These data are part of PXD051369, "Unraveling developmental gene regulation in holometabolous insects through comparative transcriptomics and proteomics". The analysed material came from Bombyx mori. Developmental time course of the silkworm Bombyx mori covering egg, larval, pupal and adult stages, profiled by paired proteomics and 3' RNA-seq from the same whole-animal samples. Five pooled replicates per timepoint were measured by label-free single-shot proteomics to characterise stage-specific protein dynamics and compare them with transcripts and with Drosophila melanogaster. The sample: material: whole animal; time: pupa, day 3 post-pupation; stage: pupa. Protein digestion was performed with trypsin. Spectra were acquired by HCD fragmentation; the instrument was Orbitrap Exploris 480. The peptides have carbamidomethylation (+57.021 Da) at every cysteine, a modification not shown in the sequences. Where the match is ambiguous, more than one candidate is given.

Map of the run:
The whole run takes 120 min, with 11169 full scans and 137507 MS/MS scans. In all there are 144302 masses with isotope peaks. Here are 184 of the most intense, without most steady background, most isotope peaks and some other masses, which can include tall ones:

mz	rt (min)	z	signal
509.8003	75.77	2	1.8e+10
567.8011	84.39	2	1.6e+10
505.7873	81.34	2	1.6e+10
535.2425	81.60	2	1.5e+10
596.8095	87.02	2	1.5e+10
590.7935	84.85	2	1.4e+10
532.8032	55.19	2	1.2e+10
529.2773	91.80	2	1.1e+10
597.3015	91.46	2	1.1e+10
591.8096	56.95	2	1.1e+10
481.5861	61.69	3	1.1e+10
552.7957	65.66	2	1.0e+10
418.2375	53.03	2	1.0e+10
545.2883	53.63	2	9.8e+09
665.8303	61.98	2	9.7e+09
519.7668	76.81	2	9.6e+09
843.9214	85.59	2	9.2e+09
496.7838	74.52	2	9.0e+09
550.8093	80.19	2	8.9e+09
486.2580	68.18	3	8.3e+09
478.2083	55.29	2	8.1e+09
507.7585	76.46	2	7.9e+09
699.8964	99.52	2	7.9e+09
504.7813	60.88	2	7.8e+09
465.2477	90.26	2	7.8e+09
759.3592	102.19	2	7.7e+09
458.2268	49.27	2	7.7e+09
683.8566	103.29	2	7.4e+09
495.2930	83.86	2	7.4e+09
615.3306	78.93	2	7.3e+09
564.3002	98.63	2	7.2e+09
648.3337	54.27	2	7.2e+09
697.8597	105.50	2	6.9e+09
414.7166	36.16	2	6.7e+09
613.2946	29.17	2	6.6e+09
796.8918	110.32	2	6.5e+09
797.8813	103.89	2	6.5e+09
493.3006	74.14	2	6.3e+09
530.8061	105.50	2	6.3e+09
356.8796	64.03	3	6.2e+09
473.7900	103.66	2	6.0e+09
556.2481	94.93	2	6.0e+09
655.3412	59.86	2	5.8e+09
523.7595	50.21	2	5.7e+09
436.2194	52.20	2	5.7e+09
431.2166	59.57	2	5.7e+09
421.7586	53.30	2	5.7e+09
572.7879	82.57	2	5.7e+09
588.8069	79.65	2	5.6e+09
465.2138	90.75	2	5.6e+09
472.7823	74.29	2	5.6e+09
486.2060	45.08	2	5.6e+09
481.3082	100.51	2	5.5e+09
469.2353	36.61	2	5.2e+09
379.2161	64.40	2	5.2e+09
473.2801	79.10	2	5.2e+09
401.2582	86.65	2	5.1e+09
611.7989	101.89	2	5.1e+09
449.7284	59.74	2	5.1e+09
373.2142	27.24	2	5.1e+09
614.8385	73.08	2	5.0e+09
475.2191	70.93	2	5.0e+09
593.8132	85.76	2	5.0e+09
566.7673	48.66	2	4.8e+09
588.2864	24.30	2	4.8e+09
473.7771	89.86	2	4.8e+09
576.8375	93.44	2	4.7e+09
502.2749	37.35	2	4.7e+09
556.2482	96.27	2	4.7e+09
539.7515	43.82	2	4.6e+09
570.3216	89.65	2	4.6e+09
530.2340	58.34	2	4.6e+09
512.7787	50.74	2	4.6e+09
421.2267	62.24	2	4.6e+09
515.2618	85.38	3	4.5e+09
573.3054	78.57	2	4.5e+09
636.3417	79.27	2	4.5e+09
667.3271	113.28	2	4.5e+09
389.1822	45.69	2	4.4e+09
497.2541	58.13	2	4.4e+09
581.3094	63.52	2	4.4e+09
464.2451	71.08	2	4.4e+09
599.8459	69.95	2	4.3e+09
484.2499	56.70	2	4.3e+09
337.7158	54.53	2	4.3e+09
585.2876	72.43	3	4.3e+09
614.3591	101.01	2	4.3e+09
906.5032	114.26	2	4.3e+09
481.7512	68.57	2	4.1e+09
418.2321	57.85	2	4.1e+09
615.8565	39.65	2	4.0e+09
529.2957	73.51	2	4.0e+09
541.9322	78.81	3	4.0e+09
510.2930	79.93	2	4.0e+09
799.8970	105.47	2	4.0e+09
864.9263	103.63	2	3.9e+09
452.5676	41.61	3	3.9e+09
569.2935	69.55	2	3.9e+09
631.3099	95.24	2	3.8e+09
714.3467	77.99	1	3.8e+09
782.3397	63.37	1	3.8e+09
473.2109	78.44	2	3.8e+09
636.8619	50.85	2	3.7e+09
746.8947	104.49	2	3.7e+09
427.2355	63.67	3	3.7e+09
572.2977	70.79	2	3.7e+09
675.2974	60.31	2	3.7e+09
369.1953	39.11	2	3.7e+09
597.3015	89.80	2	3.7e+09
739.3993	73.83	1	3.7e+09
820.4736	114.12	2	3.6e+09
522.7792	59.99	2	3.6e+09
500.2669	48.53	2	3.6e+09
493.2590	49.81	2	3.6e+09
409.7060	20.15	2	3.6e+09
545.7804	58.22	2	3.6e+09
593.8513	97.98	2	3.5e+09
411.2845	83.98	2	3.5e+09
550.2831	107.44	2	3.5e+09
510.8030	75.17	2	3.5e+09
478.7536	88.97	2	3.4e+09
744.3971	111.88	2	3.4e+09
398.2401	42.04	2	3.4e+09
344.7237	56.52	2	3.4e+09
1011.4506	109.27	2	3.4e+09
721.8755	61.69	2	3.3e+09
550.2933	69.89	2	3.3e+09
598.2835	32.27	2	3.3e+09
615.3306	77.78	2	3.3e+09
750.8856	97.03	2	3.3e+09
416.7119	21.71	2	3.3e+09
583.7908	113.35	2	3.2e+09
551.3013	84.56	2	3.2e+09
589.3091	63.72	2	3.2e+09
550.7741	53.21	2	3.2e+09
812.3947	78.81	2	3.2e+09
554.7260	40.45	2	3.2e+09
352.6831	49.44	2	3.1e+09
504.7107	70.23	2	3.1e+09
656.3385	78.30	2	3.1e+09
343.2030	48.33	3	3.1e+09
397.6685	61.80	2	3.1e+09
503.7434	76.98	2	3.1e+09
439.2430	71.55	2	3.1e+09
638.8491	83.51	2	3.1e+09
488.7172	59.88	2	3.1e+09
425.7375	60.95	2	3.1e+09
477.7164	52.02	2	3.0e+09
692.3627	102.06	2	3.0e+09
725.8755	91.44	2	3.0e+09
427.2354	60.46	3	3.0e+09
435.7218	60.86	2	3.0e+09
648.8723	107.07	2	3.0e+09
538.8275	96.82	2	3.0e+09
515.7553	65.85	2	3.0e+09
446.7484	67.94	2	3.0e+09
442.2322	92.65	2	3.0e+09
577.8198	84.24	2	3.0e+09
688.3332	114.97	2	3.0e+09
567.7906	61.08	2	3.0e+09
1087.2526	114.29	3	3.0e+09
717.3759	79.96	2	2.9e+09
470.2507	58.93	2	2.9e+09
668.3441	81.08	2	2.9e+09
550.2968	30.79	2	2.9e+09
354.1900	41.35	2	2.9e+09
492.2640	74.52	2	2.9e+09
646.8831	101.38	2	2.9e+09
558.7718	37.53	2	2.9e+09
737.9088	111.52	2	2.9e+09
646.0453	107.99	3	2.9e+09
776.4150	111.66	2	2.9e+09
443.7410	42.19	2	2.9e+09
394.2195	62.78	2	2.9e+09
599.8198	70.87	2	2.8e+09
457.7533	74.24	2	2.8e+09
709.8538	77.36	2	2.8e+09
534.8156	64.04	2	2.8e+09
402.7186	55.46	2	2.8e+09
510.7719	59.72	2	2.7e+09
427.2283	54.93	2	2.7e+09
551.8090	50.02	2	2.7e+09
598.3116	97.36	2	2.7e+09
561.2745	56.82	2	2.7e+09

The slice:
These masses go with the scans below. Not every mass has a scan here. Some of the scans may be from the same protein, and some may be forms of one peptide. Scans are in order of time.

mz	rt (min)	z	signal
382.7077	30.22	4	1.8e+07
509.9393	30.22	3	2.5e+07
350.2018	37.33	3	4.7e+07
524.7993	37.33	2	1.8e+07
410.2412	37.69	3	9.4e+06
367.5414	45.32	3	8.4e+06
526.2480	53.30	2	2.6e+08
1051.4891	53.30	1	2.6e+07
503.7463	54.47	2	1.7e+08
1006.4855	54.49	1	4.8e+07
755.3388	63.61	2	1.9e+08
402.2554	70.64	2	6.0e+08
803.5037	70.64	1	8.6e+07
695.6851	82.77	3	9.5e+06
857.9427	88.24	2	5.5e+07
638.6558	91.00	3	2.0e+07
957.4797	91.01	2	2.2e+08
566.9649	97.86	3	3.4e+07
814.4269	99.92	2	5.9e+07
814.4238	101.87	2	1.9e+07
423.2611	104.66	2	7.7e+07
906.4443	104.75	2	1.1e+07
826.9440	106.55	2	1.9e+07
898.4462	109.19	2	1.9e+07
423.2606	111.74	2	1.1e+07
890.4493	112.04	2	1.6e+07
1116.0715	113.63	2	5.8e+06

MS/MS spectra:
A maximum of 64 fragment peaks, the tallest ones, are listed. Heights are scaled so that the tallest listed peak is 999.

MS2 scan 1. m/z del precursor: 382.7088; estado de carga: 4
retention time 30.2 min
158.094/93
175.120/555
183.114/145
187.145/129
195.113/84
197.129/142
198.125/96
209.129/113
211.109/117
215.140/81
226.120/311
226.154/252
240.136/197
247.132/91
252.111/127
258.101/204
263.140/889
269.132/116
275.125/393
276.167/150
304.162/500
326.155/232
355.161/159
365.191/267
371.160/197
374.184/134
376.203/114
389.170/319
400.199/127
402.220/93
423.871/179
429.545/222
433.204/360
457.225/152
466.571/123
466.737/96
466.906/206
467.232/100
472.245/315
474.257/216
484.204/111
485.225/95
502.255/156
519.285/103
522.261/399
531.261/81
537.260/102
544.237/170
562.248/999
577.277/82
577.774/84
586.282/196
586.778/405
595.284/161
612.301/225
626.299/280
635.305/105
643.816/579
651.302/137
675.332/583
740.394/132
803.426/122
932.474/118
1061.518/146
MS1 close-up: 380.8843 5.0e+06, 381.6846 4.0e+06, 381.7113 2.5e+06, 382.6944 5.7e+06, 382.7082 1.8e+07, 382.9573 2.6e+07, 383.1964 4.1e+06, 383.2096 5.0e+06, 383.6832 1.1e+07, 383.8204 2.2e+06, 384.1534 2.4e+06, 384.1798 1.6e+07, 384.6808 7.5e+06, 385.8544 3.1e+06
Plausible peptides: {"LKPQEEKIEEER": "90%"}
Protein: AAA+ ATPase domain-containing protein (A0A8R2DKH8)
Fragment assignments: y1-NH3+ at 158.094, y1+ at 175.120, int PQ-CO at 198.125, int PQ at 226.120, int KP at 226.154, y2+ at 304.162, int PQE at 355.161, y6++ at 402.220, y10+++ at 429.545, y3+ at 433.204, y7++ at 466.737, y11+++ at 472.245, int PQEE at 484.204, y8-H2O++ at 522.261, y8++ at 531.261, y4-H2O+ at 544.237, y4+ at 562.248, y9-H2O++ at 586.282, y9-NH3++ at 586.778, y9++ at 595.284, int PQEEK at 612.301, y10-NH3++ at 635.305, y10++ at 643.816, y5+ at 675.332, y6+ at 803.426, y7+ at 932.474, y8+ at 1061.518

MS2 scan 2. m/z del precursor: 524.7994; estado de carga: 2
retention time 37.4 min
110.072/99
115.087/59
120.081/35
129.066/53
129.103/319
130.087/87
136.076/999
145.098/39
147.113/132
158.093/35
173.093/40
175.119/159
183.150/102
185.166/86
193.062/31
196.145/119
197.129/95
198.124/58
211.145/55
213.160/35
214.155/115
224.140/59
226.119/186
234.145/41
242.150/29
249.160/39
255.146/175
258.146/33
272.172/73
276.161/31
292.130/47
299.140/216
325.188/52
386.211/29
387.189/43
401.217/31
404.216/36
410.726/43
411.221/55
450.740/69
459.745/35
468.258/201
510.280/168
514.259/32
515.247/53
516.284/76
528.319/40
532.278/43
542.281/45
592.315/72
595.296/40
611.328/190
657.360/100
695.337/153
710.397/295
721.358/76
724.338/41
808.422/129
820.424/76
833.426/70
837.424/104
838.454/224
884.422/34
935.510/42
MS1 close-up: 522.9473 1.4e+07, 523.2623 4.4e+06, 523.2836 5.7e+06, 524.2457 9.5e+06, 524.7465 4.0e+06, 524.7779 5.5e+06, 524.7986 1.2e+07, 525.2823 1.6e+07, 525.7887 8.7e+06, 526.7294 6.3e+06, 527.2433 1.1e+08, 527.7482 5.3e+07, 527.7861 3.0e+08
Plausible peptides: {"LPQVTPHTR": "99%"}
Protein: AAA+ ATPase domain-containing protein (A0A8R2DKH8)
Fragment assignments: imm(H) at 110.072, y1-NH3+ at 158.093, y1+ at 175.119, a2+ at 183.150, b2+ at 211.145, int PQV at 325.188, y7-H2O++ at 410.726, y7-NH3++ at 411.221, y8-NH3++ at 459.745, y8++ at 468.258, y4+ at 510.280, precursor-NH3++ at 516.284, y5+ at 611.328, y6+ at 710.397, y7+ at 838.454, y8+ at 935.510
Likely co-fragmented peptide: LVLEGHPER [z=2] - b2+ at 213.160, y3+ at 401.217, y5+ at 595.296, y6+ at 724.338, y7+ at 837.424

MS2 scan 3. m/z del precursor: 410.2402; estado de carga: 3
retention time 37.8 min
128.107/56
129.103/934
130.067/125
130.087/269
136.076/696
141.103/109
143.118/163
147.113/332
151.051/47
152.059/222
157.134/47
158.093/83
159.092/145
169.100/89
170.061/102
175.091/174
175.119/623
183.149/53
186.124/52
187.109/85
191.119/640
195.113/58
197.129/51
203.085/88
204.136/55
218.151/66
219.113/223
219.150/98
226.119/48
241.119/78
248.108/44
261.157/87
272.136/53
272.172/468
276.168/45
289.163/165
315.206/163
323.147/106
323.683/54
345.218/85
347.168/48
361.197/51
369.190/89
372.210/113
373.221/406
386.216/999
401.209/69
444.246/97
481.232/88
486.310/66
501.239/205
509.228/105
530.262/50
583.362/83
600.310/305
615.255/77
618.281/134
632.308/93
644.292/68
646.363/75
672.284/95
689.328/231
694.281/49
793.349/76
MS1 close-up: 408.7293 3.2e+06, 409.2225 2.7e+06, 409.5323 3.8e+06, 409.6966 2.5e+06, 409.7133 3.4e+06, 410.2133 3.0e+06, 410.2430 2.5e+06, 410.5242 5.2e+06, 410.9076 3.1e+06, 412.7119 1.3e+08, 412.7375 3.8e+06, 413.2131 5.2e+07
Plausible peptides: {"KKYEPPIPTR": "99%"}
Protein: AAA+ ATPase domain-containing protein (A0A8R2DKH8)
Fragment assignments: b2++ at 129.103, imm(Y) at 136.076, y1-NH3+ at 158.093, y1+ at 175.119, y2+ at 276.168, b5++ at 323.683, b6++ at 372.210, y3+ at 373.221, y4+ at 486.310, y5+ at 583.362, b5+ at 646.363

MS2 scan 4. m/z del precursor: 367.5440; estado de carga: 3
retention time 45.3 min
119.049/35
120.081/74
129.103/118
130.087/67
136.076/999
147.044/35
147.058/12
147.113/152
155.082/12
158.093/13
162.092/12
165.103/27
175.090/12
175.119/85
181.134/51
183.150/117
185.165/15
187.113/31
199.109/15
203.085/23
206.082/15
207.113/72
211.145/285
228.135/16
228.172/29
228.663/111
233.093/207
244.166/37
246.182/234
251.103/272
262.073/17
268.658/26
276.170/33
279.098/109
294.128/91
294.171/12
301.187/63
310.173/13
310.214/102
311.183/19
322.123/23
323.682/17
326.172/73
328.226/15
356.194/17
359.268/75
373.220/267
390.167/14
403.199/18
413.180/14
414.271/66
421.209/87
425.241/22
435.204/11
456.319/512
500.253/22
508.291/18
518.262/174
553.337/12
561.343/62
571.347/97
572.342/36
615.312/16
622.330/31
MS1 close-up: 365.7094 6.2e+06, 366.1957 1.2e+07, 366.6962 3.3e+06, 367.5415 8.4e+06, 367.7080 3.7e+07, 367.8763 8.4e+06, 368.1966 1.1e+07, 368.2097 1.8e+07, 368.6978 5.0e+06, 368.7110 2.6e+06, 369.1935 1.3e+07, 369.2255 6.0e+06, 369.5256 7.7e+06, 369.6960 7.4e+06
Compared with scan 3, this peptide measures about 128.09 Da lighter. Recurring here: that scan's y1+, y2+ and y3+. Shifted by that mass: scan 3's b5+ to 518.262 (b4+ here).
Plausible peptides: {"KYEPPIPTR": "90%"}
Protein: AAA+ ATPase domain-containing protein (A0A8R2DKH8)
Fragment assignments: imm(Y) at 136.076, y1-NH3+ at 158.093, y1+ at 175.119, y3++ at 187.113, y2+ at 276.170, y3-NH3+ at 356.194, y3+ at 373.220, int YEP at 390.167, b3-H2O+ at 403.199, b3+ at 421.209, b4-H2O+ at 500.253, b4+ at 518.262, b5+ at 615.312

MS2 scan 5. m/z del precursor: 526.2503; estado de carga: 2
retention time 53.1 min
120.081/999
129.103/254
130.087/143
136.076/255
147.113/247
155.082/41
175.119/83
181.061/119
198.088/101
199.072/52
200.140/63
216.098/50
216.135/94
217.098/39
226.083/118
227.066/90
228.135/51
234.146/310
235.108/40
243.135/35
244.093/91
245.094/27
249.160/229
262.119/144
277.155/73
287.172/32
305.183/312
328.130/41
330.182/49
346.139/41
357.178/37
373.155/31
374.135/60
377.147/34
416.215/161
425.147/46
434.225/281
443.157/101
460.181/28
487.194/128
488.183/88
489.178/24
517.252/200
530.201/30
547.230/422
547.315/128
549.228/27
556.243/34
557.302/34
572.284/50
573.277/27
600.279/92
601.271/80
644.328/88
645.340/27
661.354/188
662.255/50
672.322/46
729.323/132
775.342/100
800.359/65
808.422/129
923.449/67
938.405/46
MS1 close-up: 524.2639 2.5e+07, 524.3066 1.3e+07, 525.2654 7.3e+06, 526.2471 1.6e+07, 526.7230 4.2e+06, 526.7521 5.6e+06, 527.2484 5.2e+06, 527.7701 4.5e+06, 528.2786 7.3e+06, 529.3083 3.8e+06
Plausible peptides: {"IYIDPCDR": "99%"}
Protein: Yellow-c (693001, Q2HZG4)
Fragment assignments: imm(Y) at 136.076, y1+ at 175.119, a2+ at 249.160, b2+ at 277.155, y4-NH3+ at 530.201, y4+ at 547.230, y5+ at 662.255, y6+ at 775.342, y7+ at 938.405

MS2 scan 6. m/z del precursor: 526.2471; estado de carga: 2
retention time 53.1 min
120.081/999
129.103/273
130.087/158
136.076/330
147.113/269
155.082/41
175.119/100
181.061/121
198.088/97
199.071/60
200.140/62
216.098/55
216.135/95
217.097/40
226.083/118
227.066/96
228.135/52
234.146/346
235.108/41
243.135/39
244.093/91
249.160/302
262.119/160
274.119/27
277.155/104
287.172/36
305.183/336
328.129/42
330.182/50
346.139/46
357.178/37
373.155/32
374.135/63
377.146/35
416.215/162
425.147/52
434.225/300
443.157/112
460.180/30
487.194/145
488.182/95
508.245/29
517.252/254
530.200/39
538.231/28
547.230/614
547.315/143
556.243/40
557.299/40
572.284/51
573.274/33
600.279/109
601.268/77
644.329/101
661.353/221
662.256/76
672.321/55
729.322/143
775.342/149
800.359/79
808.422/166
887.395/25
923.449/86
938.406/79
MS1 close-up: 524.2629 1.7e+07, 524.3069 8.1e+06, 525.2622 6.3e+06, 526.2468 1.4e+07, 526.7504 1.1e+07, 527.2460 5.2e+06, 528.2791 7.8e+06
The same precursor as scan 5 and at about the same time. Recurring here: scan 5's b2+, y1+, y4+, y5+, y6+ and y7+.
Plausible peptides: {"IYIDPCDR": "99%"}
Protein: Yellow-c (693001, Q2HZG4)
Fragment assignments: imm(Y) at 136.076, y1+ at 175.119, a2+ at 249.160, y4++ at 274.119, b2+ at 277.155, y4-NH3+ at 530.200, y4+ at 547.230, y5+ at 662.256, y6+ at 775.342, y7+ at 938.406

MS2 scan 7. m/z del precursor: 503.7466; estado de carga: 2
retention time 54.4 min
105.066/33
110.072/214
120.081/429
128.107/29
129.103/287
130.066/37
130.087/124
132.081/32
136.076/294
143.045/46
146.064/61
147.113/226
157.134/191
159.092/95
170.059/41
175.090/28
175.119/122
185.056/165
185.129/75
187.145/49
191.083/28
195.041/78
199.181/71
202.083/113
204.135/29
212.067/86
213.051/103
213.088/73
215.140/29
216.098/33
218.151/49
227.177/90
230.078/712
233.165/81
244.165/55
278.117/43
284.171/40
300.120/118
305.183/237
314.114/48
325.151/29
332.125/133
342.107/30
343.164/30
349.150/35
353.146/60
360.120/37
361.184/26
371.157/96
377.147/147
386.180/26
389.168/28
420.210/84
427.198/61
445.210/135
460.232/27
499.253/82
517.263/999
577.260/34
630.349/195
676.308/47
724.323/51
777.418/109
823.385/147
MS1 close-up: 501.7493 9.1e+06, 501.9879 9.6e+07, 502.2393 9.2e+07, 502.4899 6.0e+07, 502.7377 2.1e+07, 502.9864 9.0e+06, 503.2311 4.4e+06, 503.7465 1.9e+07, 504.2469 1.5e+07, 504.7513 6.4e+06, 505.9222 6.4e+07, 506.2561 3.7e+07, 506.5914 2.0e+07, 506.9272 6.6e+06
Plausible peptides: {"DNFIPDSAK": "99%"}
Protein: Yellow-c (693001, Q2HZG4)
Fragment assignments: imm(F) at 120.081, y1-H2O+ at 129.103, y1-NH3+ at 130.087, y1+ at 147.113, a2+ at 202.083, b2-H2O+ at 212.067, b2-NH3+ at 213.051, int PD at 213.088, y2+ at 218.151, b2+ at 230.078, int PDS at 300.120, y3+ at 305.183, a3+ at 349.150, b3-NH3+ at 360.120, int PDSA at 371.157, b3+ at 377.147, y4+ at 420.210, y5-H2O+ at 499.253, y5+ at 517.263, y6+ at 630.349, y7+ at 777.418

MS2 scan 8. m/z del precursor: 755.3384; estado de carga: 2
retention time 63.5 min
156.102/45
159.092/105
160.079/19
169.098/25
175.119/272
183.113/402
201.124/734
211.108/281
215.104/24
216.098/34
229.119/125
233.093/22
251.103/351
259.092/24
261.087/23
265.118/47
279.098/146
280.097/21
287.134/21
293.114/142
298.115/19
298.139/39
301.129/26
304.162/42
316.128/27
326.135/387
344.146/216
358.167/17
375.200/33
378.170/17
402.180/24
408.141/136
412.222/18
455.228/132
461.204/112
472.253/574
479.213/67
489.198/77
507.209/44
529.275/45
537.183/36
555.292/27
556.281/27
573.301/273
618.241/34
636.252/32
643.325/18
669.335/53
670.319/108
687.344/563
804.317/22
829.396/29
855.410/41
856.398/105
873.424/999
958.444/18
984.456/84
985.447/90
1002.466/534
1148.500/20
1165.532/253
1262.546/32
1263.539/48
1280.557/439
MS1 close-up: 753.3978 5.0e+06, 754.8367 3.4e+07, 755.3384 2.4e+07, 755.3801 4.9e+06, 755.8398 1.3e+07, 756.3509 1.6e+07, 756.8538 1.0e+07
Plausible peptides: {"EVDYEWNTPAER with an M+1 precursor": "99%"}
Protein: Yellow-c (693001, Q2HZG4)
Fragment assignments: imm(W) at 159.092, int PA at 169.098, y1+ at 175.119, a2+ at 201.124, b2-H2O+ at 211.108, int VD at 215.104, int NT at 216.098, b2+ at 229.119, int DY-CO at 251.103, int YE-CO at 265.118, int DY at 279.098, y2-NH3+ at 287.134, int YE at 293.114, int PAE at 298.139, int WN at 301.129, y2+ at 304.162, int EW at 316.128, b3-H2O+ at 326.135, b3+ at 344.146, y3+ at 375.200, int VDY at 378.170, int WNT at 402.180, int DYE at 408.141, y4-NH3+ at 455.228, y4+ at 472.253, a4+ at 479.213, b4-H2O+ at 489.198, b4+ at 507.209, y5-H2O+ at 555.292, y5+ at 573.301, b5-H2O+ at 618.241, b5+ at 636.252, y6-H2O+ at 669.335, y6-NH3+ at 670.319, y6+ at 687.344, b6-H2O+ at 804.317, y7-H2O+ at 855.410, y7-NH3+ at 856.398, y7+ at 873.424, y8-H2O+ at 984.456, y8-NH3+ at 985.447, y8+ at 1002.466, y9-NH3+ at 1148.500, y9+ at 1165.532, y10-H2O+ at 1262.546, y10-NH3+ at 1263.539, y10+ at 1280.557

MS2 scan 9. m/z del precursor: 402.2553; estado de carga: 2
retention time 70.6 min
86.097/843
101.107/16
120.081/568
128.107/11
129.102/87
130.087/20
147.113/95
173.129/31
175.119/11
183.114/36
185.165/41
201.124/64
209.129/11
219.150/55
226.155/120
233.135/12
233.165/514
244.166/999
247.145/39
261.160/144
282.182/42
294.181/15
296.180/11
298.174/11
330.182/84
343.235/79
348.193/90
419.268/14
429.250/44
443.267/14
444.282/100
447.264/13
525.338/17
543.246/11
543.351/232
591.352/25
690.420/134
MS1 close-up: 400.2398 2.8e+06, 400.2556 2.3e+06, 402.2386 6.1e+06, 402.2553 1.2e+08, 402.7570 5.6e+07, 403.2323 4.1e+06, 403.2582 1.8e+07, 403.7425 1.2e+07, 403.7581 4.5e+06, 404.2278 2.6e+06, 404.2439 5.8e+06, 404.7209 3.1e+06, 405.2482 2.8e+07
Plausible peptides: {"LFVTVPK": "98%"}
Protein: Yellow-c (693001, Q2HZG4)
Fragment assignments: imm(L/I) at 86.097, imm(K) at 101.107, imm(F) at 120.081, y1-H2O+ at 129.102, y1-NH3+ at 130.087, y1+ at 147.113, int VT-CO at 173.129, int VT-H2O at 183.114, int VT at 201.124, int FV-CO at 219.150, y2-H2O+ at 226.155, a2+ at 233.165, y2+ at 244.166, int FV at 247.145, b2+ at 261.160, int TVP at 298.174, int FVT-H2O at 330.182, y3+ at 343.235, int FVT at 348.193, b4-H2O+ at 443.267, y4+ at 444.282, int FVTV at 447.264, y5-H2O+ at 525.338, y5+ at 543.351, y6+ at 690.420

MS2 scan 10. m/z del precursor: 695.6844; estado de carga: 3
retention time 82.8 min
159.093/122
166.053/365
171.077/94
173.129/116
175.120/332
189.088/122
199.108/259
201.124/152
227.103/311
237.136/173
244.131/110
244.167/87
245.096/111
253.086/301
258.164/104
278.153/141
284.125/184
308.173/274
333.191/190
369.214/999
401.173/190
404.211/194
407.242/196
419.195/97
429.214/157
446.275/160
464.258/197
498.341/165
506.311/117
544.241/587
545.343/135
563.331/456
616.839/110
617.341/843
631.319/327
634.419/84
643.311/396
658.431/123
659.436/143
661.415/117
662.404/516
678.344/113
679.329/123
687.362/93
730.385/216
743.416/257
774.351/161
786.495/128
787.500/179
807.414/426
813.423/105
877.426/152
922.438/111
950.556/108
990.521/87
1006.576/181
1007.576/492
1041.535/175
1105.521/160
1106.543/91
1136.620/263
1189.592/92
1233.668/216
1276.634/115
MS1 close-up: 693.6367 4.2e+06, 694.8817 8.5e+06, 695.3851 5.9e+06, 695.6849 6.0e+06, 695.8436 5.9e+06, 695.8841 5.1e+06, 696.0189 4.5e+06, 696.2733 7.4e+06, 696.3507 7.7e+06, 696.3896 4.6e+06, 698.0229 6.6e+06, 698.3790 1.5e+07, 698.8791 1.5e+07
Plausible peptides: {"VHAVVGVLGDDTDPM(ox)VSVMK": "95%"}
Protein: AAA+ ATPase domain-containing protein (A0A8R2DKH8)
Fragment assignments: b2+ at 237.136, y2+ at 278.153, b3+ at 308.173, y7++ at 404.211, b4+ at 407.242, y4+ at 464.258, b5+ at 506.311, b6+ at 563.331, b7+ at 662.404, y7-CH4SO+ at 743.416, y7+ at 807.414, y8+ at 922.438

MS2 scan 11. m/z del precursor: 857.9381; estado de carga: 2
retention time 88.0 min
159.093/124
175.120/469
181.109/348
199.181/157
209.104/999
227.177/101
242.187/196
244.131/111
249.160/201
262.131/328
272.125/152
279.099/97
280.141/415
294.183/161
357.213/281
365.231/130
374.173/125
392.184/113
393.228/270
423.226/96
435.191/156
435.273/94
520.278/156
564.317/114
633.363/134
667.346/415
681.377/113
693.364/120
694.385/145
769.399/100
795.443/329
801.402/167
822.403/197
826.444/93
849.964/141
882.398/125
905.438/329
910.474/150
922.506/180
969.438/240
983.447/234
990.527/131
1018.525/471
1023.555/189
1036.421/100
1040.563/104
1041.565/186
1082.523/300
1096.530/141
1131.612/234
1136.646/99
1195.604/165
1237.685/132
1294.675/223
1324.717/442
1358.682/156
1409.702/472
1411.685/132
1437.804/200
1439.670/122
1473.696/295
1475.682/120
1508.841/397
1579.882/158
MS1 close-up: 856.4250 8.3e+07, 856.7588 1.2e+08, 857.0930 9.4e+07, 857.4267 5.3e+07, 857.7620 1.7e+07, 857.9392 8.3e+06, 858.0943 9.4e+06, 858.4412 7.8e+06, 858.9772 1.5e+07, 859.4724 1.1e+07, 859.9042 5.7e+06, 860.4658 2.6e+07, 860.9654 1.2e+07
Plausible peptides: {"IKDYLLM(ox)EEEFIR": "99%"}
Protein: AAA+ ATPase domain-containing protein (A0A8R2DKH8)
Fragment assignments: y1+ at 175.120, b2+ at 242.187, b3+ at 357.213, int DYL at 392.184, y3+ at 435.273, b4+ at 520.278, y4+ at 564.317, b5+ at 633.363, y5+ at 693.364, y12-CH4SO++ at 769.399, y12++ at 801.402, y6+ at 822.403, y7-CH4SO+ at 905.438, y7+ at 969.438, y8-CH4SO+ at 1018.525, y8+ at 1082.523, y9-CH4SO+ at 1131.612, y9+ at 1195.604, y10-CH4SO+ at 1294.675, y10+ at 1358.682, y11-CH4SO+ at 1409.702, y11+ at 1473.696

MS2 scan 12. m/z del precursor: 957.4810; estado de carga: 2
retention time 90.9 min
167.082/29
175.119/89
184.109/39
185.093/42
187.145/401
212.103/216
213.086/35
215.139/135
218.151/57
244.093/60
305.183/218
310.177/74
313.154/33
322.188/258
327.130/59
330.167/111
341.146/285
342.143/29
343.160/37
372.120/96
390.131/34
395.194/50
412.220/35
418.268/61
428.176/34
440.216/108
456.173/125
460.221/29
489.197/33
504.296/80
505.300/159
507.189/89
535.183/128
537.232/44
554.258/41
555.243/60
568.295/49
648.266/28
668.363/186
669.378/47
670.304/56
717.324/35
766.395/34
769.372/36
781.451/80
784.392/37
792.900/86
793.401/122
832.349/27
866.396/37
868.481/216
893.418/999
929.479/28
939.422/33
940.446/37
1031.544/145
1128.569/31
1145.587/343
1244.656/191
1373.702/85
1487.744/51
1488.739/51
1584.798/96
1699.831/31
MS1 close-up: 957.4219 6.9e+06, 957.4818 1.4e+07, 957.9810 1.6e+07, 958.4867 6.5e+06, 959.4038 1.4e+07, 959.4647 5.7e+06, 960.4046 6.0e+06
Plausible peptides: {"TLDPNEVNYSIYSISAK": "99%"}
Protein: a variant or close relative of Yellow-c (693001, Q2HZG4)
Fragment assignments: int PN-CO at 184.109, int DP-CO at 185.093, a2+ at 187.145, int PN at 212.103, int DP at 213.086, b2+ at 215.139, y2+ at 218.151, int NE at 244.093, y3+ at 305.183, int DPN at 327.130, b3+ at 330.167, int PNE at 341.146, int NEV at 343.160, y4+ at 418.268, int LDPN at 440.216, int DPNE at 456.173, y5+ at 505.300, int PNEVN at 554.258, y6+ at 668.363, b6+ at 670.304, int PNEVNY at 717.324, b7+ at 769.372, y7+ at 781.451, y14-NH3++ at 784.392, y14++ at 792.900, y14++ M+1 at 793.401, b8-NH3+ at 866.396, y8+ at 868.481, y9+ at 1031.544, y10-NH3+ at 1128.569, y10+ at 1145.587, y11+ at 1244.656, y12+ at 1373.702, y13+ at 1487.744, y13+ M+1 at 1488.739, y14+ at 1584.798, y15+ at 1699.831

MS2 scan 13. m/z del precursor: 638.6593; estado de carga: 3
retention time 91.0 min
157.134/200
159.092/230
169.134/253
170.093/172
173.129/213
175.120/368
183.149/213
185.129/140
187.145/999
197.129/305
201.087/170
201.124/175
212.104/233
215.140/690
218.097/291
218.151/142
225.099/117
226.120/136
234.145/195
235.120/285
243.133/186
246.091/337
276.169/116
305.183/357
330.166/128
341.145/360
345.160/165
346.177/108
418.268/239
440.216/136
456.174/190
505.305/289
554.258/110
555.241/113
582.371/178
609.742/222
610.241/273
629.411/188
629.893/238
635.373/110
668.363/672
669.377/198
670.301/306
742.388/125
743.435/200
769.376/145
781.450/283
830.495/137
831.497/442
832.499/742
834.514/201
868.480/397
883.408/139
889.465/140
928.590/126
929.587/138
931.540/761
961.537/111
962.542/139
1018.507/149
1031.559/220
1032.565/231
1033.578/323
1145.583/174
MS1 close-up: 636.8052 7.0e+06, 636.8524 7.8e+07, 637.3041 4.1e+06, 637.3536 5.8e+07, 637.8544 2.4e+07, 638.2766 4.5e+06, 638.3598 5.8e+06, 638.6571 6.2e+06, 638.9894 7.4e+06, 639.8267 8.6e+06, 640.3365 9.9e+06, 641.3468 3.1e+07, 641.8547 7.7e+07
Same neutral mass as scan 12, in a different charge state and at about the same time. The peaks in common include that scan's y2+, y3+, y4+, y5+, y6+, y7+, y8+ and y10+.
Plausible peptides: {"TLDPNEVNYSIYSISAK": "90%"}
Protein: a variant or close relative of Yellow-c (693001, Q2HZG4)
Fragment assignments: a2+ at 187.145, b2-H2O+ at 197.129, y2-NH3+ at 201.124, b2+ at 215.140, y2+ at 218.151, y3+ at 305.183, b3+ at 330.166, int PNE at 341.145, y4+ at 418.268, int LDPN at 440.216, int DPNE at 456.174, y5+ at 505.305, int PNEVN at 554.258, y6+ at 668.363, b6+ at 670.301, b7+ at 769.376, y7+ at 781.450, y8+ at 868.480, b8+ at 883.408, y10+ at 1145.583

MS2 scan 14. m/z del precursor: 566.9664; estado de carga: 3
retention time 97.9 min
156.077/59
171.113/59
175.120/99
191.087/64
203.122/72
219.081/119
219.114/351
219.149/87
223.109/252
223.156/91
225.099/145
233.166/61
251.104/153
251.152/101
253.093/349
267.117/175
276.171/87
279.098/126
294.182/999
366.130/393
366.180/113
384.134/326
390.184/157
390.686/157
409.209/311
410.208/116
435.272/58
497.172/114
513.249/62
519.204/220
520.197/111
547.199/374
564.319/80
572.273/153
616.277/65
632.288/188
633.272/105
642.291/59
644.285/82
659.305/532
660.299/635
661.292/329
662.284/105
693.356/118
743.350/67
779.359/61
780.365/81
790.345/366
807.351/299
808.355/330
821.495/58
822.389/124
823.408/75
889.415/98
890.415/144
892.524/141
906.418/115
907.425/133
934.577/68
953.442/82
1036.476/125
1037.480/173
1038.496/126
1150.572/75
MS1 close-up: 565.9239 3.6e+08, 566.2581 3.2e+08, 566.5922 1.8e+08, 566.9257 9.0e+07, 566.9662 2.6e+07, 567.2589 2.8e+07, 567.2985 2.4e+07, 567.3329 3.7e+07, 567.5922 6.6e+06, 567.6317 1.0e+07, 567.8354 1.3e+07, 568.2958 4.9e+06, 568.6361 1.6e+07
Relative to scan 11, this peptide measures about 15.98 Da lighter. Recurring here: scan 11's y1+, y3+, y4+, y5+ and y6+. Moved by the same mass: that scan's y7+ to 953.442.
Plausible peptides: {"IKDYLLMEEEFIR": "90%"}
Protein: AAA+ ATPase domain-containing protein (A0A8R2DKH8)
Fragment assignments: y1+ at 175.120, y3+ at 435.272, y4+ at 564.319, y5+ at 693.356, y6+ at 822.389, y7+ at 953.442
Likely co-fragmented peptide: YMDHIFVMSYDFK [z=3] - y2+ at 294.182, y3+ at 409.209, b4+ at 547.199, y4+ at 572.273, y5+ at 659.305, y6+ at 790.345, b6+ at 807.351, y7+ at 889.415, b7+ at 906.418, y8+ at 1036.476

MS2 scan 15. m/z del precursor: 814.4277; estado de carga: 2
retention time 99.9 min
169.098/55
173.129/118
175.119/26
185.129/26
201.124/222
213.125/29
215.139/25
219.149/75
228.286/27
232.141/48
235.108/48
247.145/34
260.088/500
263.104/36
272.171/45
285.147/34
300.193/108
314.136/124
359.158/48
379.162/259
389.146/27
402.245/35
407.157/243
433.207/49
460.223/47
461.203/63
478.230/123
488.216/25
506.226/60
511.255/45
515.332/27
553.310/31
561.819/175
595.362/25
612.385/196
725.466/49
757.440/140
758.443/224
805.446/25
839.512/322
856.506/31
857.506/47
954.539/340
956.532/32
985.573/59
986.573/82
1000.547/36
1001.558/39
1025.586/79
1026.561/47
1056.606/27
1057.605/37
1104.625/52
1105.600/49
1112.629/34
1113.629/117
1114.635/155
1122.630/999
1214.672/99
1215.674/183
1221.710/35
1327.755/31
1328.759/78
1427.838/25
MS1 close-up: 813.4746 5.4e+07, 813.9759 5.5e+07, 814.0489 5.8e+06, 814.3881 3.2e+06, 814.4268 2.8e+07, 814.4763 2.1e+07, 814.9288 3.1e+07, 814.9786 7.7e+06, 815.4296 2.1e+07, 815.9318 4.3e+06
Plausible peptides: {"SGDFVPAN(deam)NLPLGLGR": "98%"}
Protein: Yellow-c (693001, Q2HZG4)
Fragment assignments: int PA at 169.098, y1+ at 175.119, int FV-CO at 219.149, y2+ at 232.141, int DF-CO at 235.108, int FV at 247.145, b3+ at 260.088, int DF at 263.104, a4+ at 379.162, b4-H2O+ at 389.146, y4+ at 402.245, b4+ at 407.157, a5+ at 478.230, b5-H2O+ at 488.216, b5+ at 506.226, int PAN(deam)NL at 511.255, y5+ at 515.332, y11-NH3++ at 553.310, y11++ at 561.819, y6-NH3+ at 595.362, y6+ at 612.385, y7+ at 725.466, y8+ at 839.512, y9+ at 954.539, y10+ at 1025.586, y11-NH3+ at 1105.600, y11+ at 1122.630, y12+ at 1221.710

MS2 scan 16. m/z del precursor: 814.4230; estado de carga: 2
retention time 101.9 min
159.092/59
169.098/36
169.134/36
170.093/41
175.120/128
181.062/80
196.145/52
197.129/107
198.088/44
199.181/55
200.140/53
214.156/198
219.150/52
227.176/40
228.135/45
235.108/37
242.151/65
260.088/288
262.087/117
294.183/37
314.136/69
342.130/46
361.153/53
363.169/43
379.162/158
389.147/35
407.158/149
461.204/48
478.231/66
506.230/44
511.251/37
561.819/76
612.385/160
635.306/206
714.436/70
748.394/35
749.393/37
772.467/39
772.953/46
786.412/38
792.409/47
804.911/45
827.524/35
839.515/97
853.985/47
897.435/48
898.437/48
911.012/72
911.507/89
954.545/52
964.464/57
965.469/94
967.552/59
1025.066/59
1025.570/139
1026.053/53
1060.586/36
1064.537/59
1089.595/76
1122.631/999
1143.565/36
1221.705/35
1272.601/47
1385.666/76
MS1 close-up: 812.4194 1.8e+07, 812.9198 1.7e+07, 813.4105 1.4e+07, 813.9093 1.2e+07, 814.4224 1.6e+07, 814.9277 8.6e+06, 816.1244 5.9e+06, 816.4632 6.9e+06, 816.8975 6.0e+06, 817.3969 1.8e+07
The same precursor as scan 15, but 2 min later. Recurring here: scan 15's y1+, y6+, y8+, y9+, y10+, y11+, y11++ and y12+.
Plausible peptides: {"SGDFVPAN(deam)NLPLGLGR": "95%"}
Protein: Yellow-c (693001, Q2HZG4)
Fragment assignments: int PA at 169.098, int VP-CO at 169.134, y1+ at 175.120, int VP at 197.129, int NL-CO at 200.140, int NL at 228.135, b3+ at 260.088, a4+ at 379.162, b4-H2O+ at 389.147, b4+ at 407.158, a5+ at 478.231, b5+ at 506.230, int PAN(deam)NL at 511.251, y11++ at 561.819, y6+ at 612.385, y8+ at 839.515, y9+ at 954.545, y10+ at 1025.570, y11+ at 1122.631, y12+ at 1221.705

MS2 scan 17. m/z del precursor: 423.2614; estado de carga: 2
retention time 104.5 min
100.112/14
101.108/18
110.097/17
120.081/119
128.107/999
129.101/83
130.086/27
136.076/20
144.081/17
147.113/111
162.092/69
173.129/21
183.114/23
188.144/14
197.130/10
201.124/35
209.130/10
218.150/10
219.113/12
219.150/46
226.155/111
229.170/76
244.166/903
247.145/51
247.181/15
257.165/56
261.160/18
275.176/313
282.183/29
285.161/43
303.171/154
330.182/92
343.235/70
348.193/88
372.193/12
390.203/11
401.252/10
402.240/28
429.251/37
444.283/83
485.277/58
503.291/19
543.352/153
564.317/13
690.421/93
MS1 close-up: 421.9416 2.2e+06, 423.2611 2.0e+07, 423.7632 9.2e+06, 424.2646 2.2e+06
Against scan 9, this peptide measures about 42.01 Da heavier. Shared peaks include scan 9's y1+, y2+, y3+, y4+, y5+ and y6+. Shifted by that mass: scan 9's b2+ to 303.171.
Plausible peptides: {"(ac)-LFVTVPK": "85%"}
Protein: Yellow-c (693001, Q2HZG4)
Fragment assignments: imm(K) at 101.108, imm(F) at 120.081, a1+ at 128.107, y1-H2O+ at 129.101, y1-NH3+ at 130.086, y1+ at 147.113, int VT-CO at 173.129, int VT-H2O at 183.114, int VP at 197.130, int VT at 201.124, int FV-CO at 219.150, y2-H2O+ at 226.155, y2+ at 244.166, int FV at 247.145, a2+ at 275.176, b2-H2O+ at 285.161, b2+ at 303.171, int FVT-H2O at 330.182, y3+ at 343.235, int FVT at 348.193, b3+ at 402.240, y4+ at 444.283, b4-H2O+ at 485.277, b4+ at 503.291, y5+ at 543.352, y6+ at 690.421

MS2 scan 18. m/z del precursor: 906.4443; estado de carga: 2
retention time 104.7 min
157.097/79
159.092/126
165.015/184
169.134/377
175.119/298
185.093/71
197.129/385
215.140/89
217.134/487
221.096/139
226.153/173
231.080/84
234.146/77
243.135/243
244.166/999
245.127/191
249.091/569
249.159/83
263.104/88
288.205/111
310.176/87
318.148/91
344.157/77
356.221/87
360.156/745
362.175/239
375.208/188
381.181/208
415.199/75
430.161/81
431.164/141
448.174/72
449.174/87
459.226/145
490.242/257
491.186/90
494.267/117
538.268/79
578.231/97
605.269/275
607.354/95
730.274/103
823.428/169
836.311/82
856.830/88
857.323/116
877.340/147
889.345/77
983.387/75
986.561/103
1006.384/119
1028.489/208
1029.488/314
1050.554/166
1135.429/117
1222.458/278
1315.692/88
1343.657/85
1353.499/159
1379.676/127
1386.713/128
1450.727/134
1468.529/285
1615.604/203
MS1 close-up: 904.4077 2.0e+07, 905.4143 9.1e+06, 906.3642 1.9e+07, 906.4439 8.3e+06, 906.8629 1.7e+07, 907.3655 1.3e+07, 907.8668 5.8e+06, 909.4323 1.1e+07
Plausible peptides: {"M(ox)TLADDVNLSELIM(ox)SK": "99%"}
Protein: AAA+ ATPase domain-containing protein (A0A8R2DKH8)
Fragment assignments: b2-CH4SO+ at 185.093, a2+ at 221.096, b2-H2O+ at 231.080, y2+ at 234.146, b2+ at 249.091, b3+ at 362.175, y3+ at 381.181, b4-H2O+ at 415.199, y4+ at 494.267, y5+ at 607.354, y7+ at 823.428, y9-CH4SO+ at 986.561, y9+ at 1050.554, y12+ at 1379.676, y13-CH4SO+ at 1386.713, y13+ at 1450.727

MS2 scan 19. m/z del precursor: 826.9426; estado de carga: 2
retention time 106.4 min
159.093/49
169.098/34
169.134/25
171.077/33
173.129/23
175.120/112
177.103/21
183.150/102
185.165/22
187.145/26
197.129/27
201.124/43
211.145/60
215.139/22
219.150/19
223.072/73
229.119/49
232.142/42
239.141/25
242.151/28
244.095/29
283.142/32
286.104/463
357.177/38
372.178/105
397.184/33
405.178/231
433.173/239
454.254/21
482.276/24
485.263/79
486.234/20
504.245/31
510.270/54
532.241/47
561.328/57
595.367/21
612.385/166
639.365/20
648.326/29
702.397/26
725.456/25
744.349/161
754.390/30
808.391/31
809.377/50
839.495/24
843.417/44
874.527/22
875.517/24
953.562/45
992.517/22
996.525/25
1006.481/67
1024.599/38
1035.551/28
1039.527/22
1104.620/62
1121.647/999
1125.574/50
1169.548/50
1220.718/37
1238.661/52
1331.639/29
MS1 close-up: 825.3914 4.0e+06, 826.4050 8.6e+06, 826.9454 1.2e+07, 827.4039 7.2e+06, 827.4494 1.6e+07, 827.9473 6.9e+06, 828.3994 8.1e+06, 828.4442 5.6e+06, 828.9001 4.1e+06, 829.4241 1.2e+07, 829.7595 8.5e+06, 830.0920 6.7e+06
Against scan 15, the neutral mass is about 25.03 Da heavier. The peaks in common include that scan's y1+, y2+ and y6+.
Plausible peptides: {"(+26)-SGDFVPANNLPLGLGR": "90%"}
Protein: Yellow-c (693001, Q2HZG4)
Fragment assignments: int PA at 169.098, int VP-CO at 169.134, b2+ at 171.077, y1+ at 175.120, int LP-CO at 183.150, int VP at 197.129, int LP at 211.145, y2+ at 232.142, int PAN at 283.142, b3+ at 286.104, int PANN at 397.184, a4+ at 405.178, b4+ at 433.173, a5+ at 504.245, int PANNL at 510.270, b5+ at 532.241, y11++ at 561.328, y6+ at 612.385, y9+ at 953.562, y10+ at 1024.599, y11-NH3+ at 1104.620, y11+ at 1121.647, y12+ at 1220.718

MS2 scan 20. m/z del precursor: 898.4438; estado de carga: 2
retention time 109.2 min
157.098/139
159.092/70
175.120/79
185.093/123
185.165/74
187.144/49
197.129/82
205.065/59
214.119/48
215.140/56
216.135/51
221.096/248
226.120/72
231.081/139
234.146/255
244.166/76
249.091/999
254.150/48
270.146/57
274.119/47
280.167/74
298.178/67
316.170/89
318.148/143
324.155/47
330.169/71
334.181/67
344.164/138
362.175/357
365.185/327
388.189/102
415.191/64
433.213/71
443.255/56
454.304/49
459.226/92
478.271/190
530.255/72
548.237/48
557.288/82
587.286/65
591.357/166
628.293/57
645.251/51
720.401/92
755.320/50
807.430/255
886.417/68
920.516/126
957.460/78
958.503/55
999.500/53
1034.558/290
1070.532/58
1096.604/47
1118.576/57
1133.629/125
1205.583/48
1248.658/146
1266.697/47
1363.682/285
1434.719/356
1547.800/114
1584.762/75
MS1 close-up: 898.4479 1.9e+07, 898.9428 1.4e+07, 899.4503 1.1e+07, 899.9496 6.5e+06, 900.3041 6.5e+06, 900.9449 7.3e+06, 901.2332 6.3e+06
Against scan 18, the neutral mass is about 16.00 Da lighter. The peaks in common include scan 18's b2+, b3+ and y2+. Moved by the same mass: scan 18's y3+ to 365.185, y4+ to 478.271, y5+ to 591.357, y7+ to 807.430, y9+ to 1034.558.
Plausible peptides: {"M(ox)TLADDVNLSELIMSK": "99%"}
Protein: AAA+ ATPase domain-containing protein (A0A8R2DKH8)
Fragment assignments: b2-CH4SO+ at 185.093, int TL-CO at 187.144, int TL-H2O at 197.129, int VN at 214.119, int TL at 215.140, y2-H2O+ at 216.135, a2+ at 221.096, b2-H2O+ at 231.081, y2+ at 234.146, b2+ at 249.091, b3-CH4SO+ at 298.178, int LSE at 330.169, a3+ at 334.181, b3-H2O+ at 344.164, b3+ at 362.175, y3+ at 365.185, b4+ at 433.213, y4+ at 478.271, b5+ at 548.237, y5+ at 591.357, b6-H2O+ at 645.251, y6+ at 720.401, y7+ at 807.430, y8+ at 920.516, y9+ at 1034.558, y10+ at 1133.629, y11+ at 1248.658, y12+ at 1363.682, y13+ at 1434.719, y14+ at 1547.800

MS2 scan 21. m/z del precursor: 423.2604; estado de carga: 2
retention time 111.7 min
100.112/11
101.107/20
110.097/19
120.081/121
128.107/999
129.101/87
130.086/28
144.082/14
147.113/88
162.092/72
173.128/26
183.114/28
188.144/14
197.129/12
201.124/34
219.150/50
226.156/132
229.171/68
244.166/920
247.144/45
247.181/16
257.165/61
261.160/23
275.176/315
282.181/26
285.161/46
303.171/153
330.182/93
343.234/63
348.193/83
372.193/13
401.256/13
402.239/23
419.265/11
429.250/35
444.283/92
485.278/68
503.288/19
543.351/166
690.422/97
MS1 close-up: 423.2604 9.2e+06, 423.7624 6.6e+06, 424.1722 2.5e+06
Same precursor as scan 17, but 7 min later. Recurring here: that scan's b3+, b4+, y1+, y2+, y3+, y4+, y5+ and y6+.
Plausible peptides: {"(ac)-LFVTVPK": "90%"}
Protein: Yellow-c (693001, Q2HZG4)
Fragment assignments: imm(K) at 101.107, imm(F) at 120.081, a1+ at 128.107, y1-H2O+ at 129.101, y1-NH3+ at 130.086, y1+ at 147.113, int VT-CO at 173.128, int VT-H2O at 183.114, int VP at 197.129, int VT at 201.124, int FV-CO at 219.150, y2-H2O+ at 226.156, y2+ at 244.166, int FV at 247.144, a2+ at 275.176, b2-H2O+ at 285.161, b2+ at 303.171, int FVT-H2O at 330.182, y3+ at 343.234, int FVT at 348.193, b3+ at 402.239, y4+ at 444.283, b4-H2O+ at 485.278, b4+ at 503.288, y5+ at 543.351, y6+ at 690.422

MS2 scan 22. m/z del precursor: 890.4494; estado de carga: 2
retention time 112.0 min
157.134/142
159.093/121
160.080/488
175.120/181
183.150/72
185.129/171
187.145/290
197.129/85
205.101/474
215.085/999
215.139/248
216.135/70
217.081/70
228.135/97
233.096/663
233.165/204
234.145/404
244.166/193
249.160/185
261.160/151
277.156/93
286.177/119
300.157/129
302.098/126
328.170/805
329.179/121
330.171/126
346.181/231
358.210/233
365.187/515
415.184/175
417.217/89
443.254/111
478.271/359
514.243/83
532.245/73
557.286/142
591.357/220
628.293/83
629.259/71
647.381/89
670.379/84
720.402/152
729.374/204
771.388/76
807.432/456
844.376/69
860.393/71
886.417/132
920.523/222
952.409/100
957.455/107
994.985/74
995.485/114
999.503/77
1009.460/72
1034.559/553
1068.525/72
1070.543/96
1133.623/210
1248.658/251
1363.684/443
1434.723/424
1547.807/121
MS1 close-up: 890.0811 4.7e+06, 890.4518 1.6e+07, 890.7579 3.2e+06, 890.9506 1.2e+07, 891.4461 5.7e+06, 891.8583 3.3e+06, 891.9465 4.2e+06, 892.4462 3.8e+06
Relative to scan 20, this peptide measures about 15.99 Da lighter. Shared peaks include scan 20's y7+, y8+, y9+, y10+, y11+, y12+, y13+ and y14+. Moved by the same mass: scan 20's b2+ to 233.096, b3+ to 346.181, b4+ to 417.217, b5+ to 532.245.
Plausible peptides: {"MTLADDVNLSELIMSK": "99%"}
Protein: AAA+ ATPase domain-containing protein (A0A8R2DKH8)
Fragment assignments: int LA-CO at 157.134, int LA at 185.129, int TL-CO at 187.145, int TL-H2O at 197.129, a2+ at 205.101, b2-H2O+ at 215.085, int TL at 215.139, y2-H2O+ at 216.135, int SE at 217.081, int NL at 228.135, b2+ at 233.096, y2+ at 234.145, int TLA at 286.177, int LAD at 300.157, int ADD at 302.098, b3-H2O+ at 328.170, b3+ at 346.181, y3+ at 365.187, int LADD at 415.184, b4+ at 417.217, int LSEL at 443.254, y4+ at 478.271, b5+ at 532.245, y5+ at 591.357, b6-H2O+ at 629.259, y6+ at 720.402, y7+ at 807.432, b8+ at 860.393, y8+ at 920.523, y9+ at 1034.559, y10+ at 1133.623, y11+ at 1248.658, y12+ at 1363.684, y13+ at 1434.723, y14+ at 1547.807

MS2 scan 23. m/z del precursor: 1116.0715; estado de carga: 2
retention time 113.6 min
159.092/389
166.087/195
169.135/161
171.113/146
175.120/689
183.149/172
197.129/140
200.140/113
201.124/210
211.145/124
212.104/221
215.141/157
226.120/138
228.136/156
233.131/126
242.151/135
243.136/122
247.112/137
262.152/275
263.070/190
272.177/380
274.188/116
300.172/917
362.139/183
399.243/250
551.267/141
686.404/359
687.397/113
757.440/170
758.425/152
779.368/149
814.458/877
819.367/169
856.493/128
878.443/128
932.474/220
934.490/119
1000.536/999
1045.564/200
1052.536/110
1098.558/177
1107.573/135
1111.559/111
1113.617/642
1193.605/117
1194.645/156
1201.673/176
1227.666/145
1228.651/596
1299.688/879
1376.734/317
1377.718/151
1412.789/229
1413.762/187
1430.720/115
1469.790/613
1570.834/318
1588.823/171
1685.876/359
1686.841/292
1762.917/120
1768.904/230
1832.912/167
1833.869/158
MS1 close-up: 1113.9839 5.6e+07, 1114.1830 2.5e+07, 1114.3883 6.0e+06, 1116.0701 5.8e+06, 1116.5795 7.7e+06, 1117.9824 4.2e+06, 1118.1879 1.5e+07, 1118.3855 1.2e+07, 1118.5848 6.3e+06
Plausible peptides: {"LWVM(ox)DTGLADIWGAGNQIVR": "99%"}
Protein: Yellow-c (693001, Q2HZG4)
Fragment assignments: imm(W) at 159.092, int GL at 171.113, y1+ at 175.120, int QI at 242.151, int VM(ox) at 247.112, int M(ox)D at 263.070, a2+ at 272.177, y2+ at 274.188, b2+ at 300.172, int VM(ox)D at 362.139, b3+ at 399.243, y6+ at 686.404, y7+ at 757.440, y8+ at 814.458, b7+ at 819.367, b8+ at 932.474, y9+ at 1000.536, precursor-NH3++ at 1107.573, y10+ at 1113.617, y11+ at 1228.651, y12+ at 1299.688, y13+ at 1412.789, y14+ at 1469.790, y15+ at 1570.834, y16+ at 1685.876, y17-CH4SO+ at 1768.904, y17+ at 1832.912

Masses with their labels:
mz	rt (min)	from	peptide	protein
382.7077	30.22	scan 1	LKPQEEKIEEER	AAA+ ATPase domain-containing protein (A0A8R2DKH8)
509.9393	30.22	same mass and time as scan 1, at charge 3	LKPQEEKIEEER	AAA+ ATPase domain-containing protein (A0A8R2DKH8)
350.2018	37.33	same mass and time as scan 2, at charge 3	LPQVTPHTR	AAA+ ATPase domain-containing protein (A0A8R2DKH8)
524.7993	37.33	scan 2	LPQVTPHTR	AAA+ ATPase domain-containing protein (A0A8R2DKH8)
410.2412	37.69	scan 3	KKYEPPIPTR	AAA+ ATPase domain-containing protein (A0A8R2DKH8)
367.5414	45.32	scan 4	KYEPPIPTR	AAA+ ATPase domain-containing protein (A0A8R2DKH8)
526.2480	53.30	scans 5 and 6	IYIDPCDR	Yellow-c (Q2HZG4)
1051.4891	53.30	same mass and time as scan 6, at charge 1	IYIDPCDR	Yellow-c (Q2HZG4)
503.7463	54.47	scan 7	DNFIPDSAK	Yellow-c (Q2HZG4)
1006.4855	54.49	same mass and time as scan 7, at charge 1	DNFIPDSAK	Yellow-c (Q2HZG4)
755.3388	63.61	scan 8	EVDYEWNTPAER with an M+1 precursor	Yellow-c (Q2HZG4)
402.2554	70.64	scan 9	LFVTVPK	Yellow-c (Q2HZG4)
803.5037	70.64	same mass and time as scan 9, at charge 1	LFVTVPK	Yellow-c (Q2HZG4)
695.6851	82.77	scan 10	VHAVVGVLGDDTDPM(ox)VSVMK	AAA+ ATPase domain-containing protein (A0A8R2DKH8)
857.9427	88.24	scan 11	IKDYLLM(ox)EEEFIR	AAA+ ATPase domain-containing protein (A0A8R2DKH8)
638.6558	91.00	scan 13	TLDPNEVNYSIYSISAK	a variant or close relative of Yellow-c (Q2HZG4)
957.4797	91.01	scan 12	TLDPNEVNYSIYSISAK	a variant or close relative of Yellow-c (Q2HZG4)
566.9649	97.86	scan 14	IKDYLLMEEEFIR	AAA+ ATPase domain-containing protein (A0A8R2DKH8)
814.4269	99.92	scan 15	SGDFVPAN(deam)NLPLGLGR	Yellow-c (Q2HZG4)
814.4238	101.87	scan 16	SGDFVPAN(deam)NLPLGLGR	Yellow-c (Q2HZG4)
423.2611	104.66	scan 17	(ac)-LFVTVPK	Yellow-c (Q2HZG4)
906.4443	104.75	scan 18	M(ox)TLADDVNLSELIM(ox)SK	AAA+ ATPase domain-containing protein (A0A8R2DKH8)
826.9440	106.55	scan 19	(+26)-SGDFVPANNLPLGLGR	Yellow-c (Q2HZG4)
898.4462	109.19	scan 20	M(ox)TLADDVNLSELIMSK	AAA+ ATPase domain-containing protein (A0A8R2DKH8)
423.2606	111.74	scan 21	(ac)-LFVTVPK	Yellow-c (Q2HZG4)
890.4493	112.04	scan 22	MTLADDVNLSELIMSK	AAA+ ATPase domain-containing protein (A0A8R2DKH8)
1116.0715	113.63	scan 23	LWVM(ox)DTGLADIWGAGNQIVR	Yellow-c (Q2HZG4)

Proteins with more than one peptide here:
- Scans 1, 2, 3, 4, 10, 11, 14, 18, 20 and 22: 7 peptides of AAA+ ATPase domain-containing protein (A0A8R2DKH8). These scans cover residues 20-29, 46-54, 65-77, 82-93, 153-172 and 369-384 of its 437 residues.
- Scans 5, 6, 7, 8, 9, 12, 13, 15, 16, 17, 19, 21 and 23: 7 peptides of Yellow-c (693001, Q2HZG4) or of its close relatives.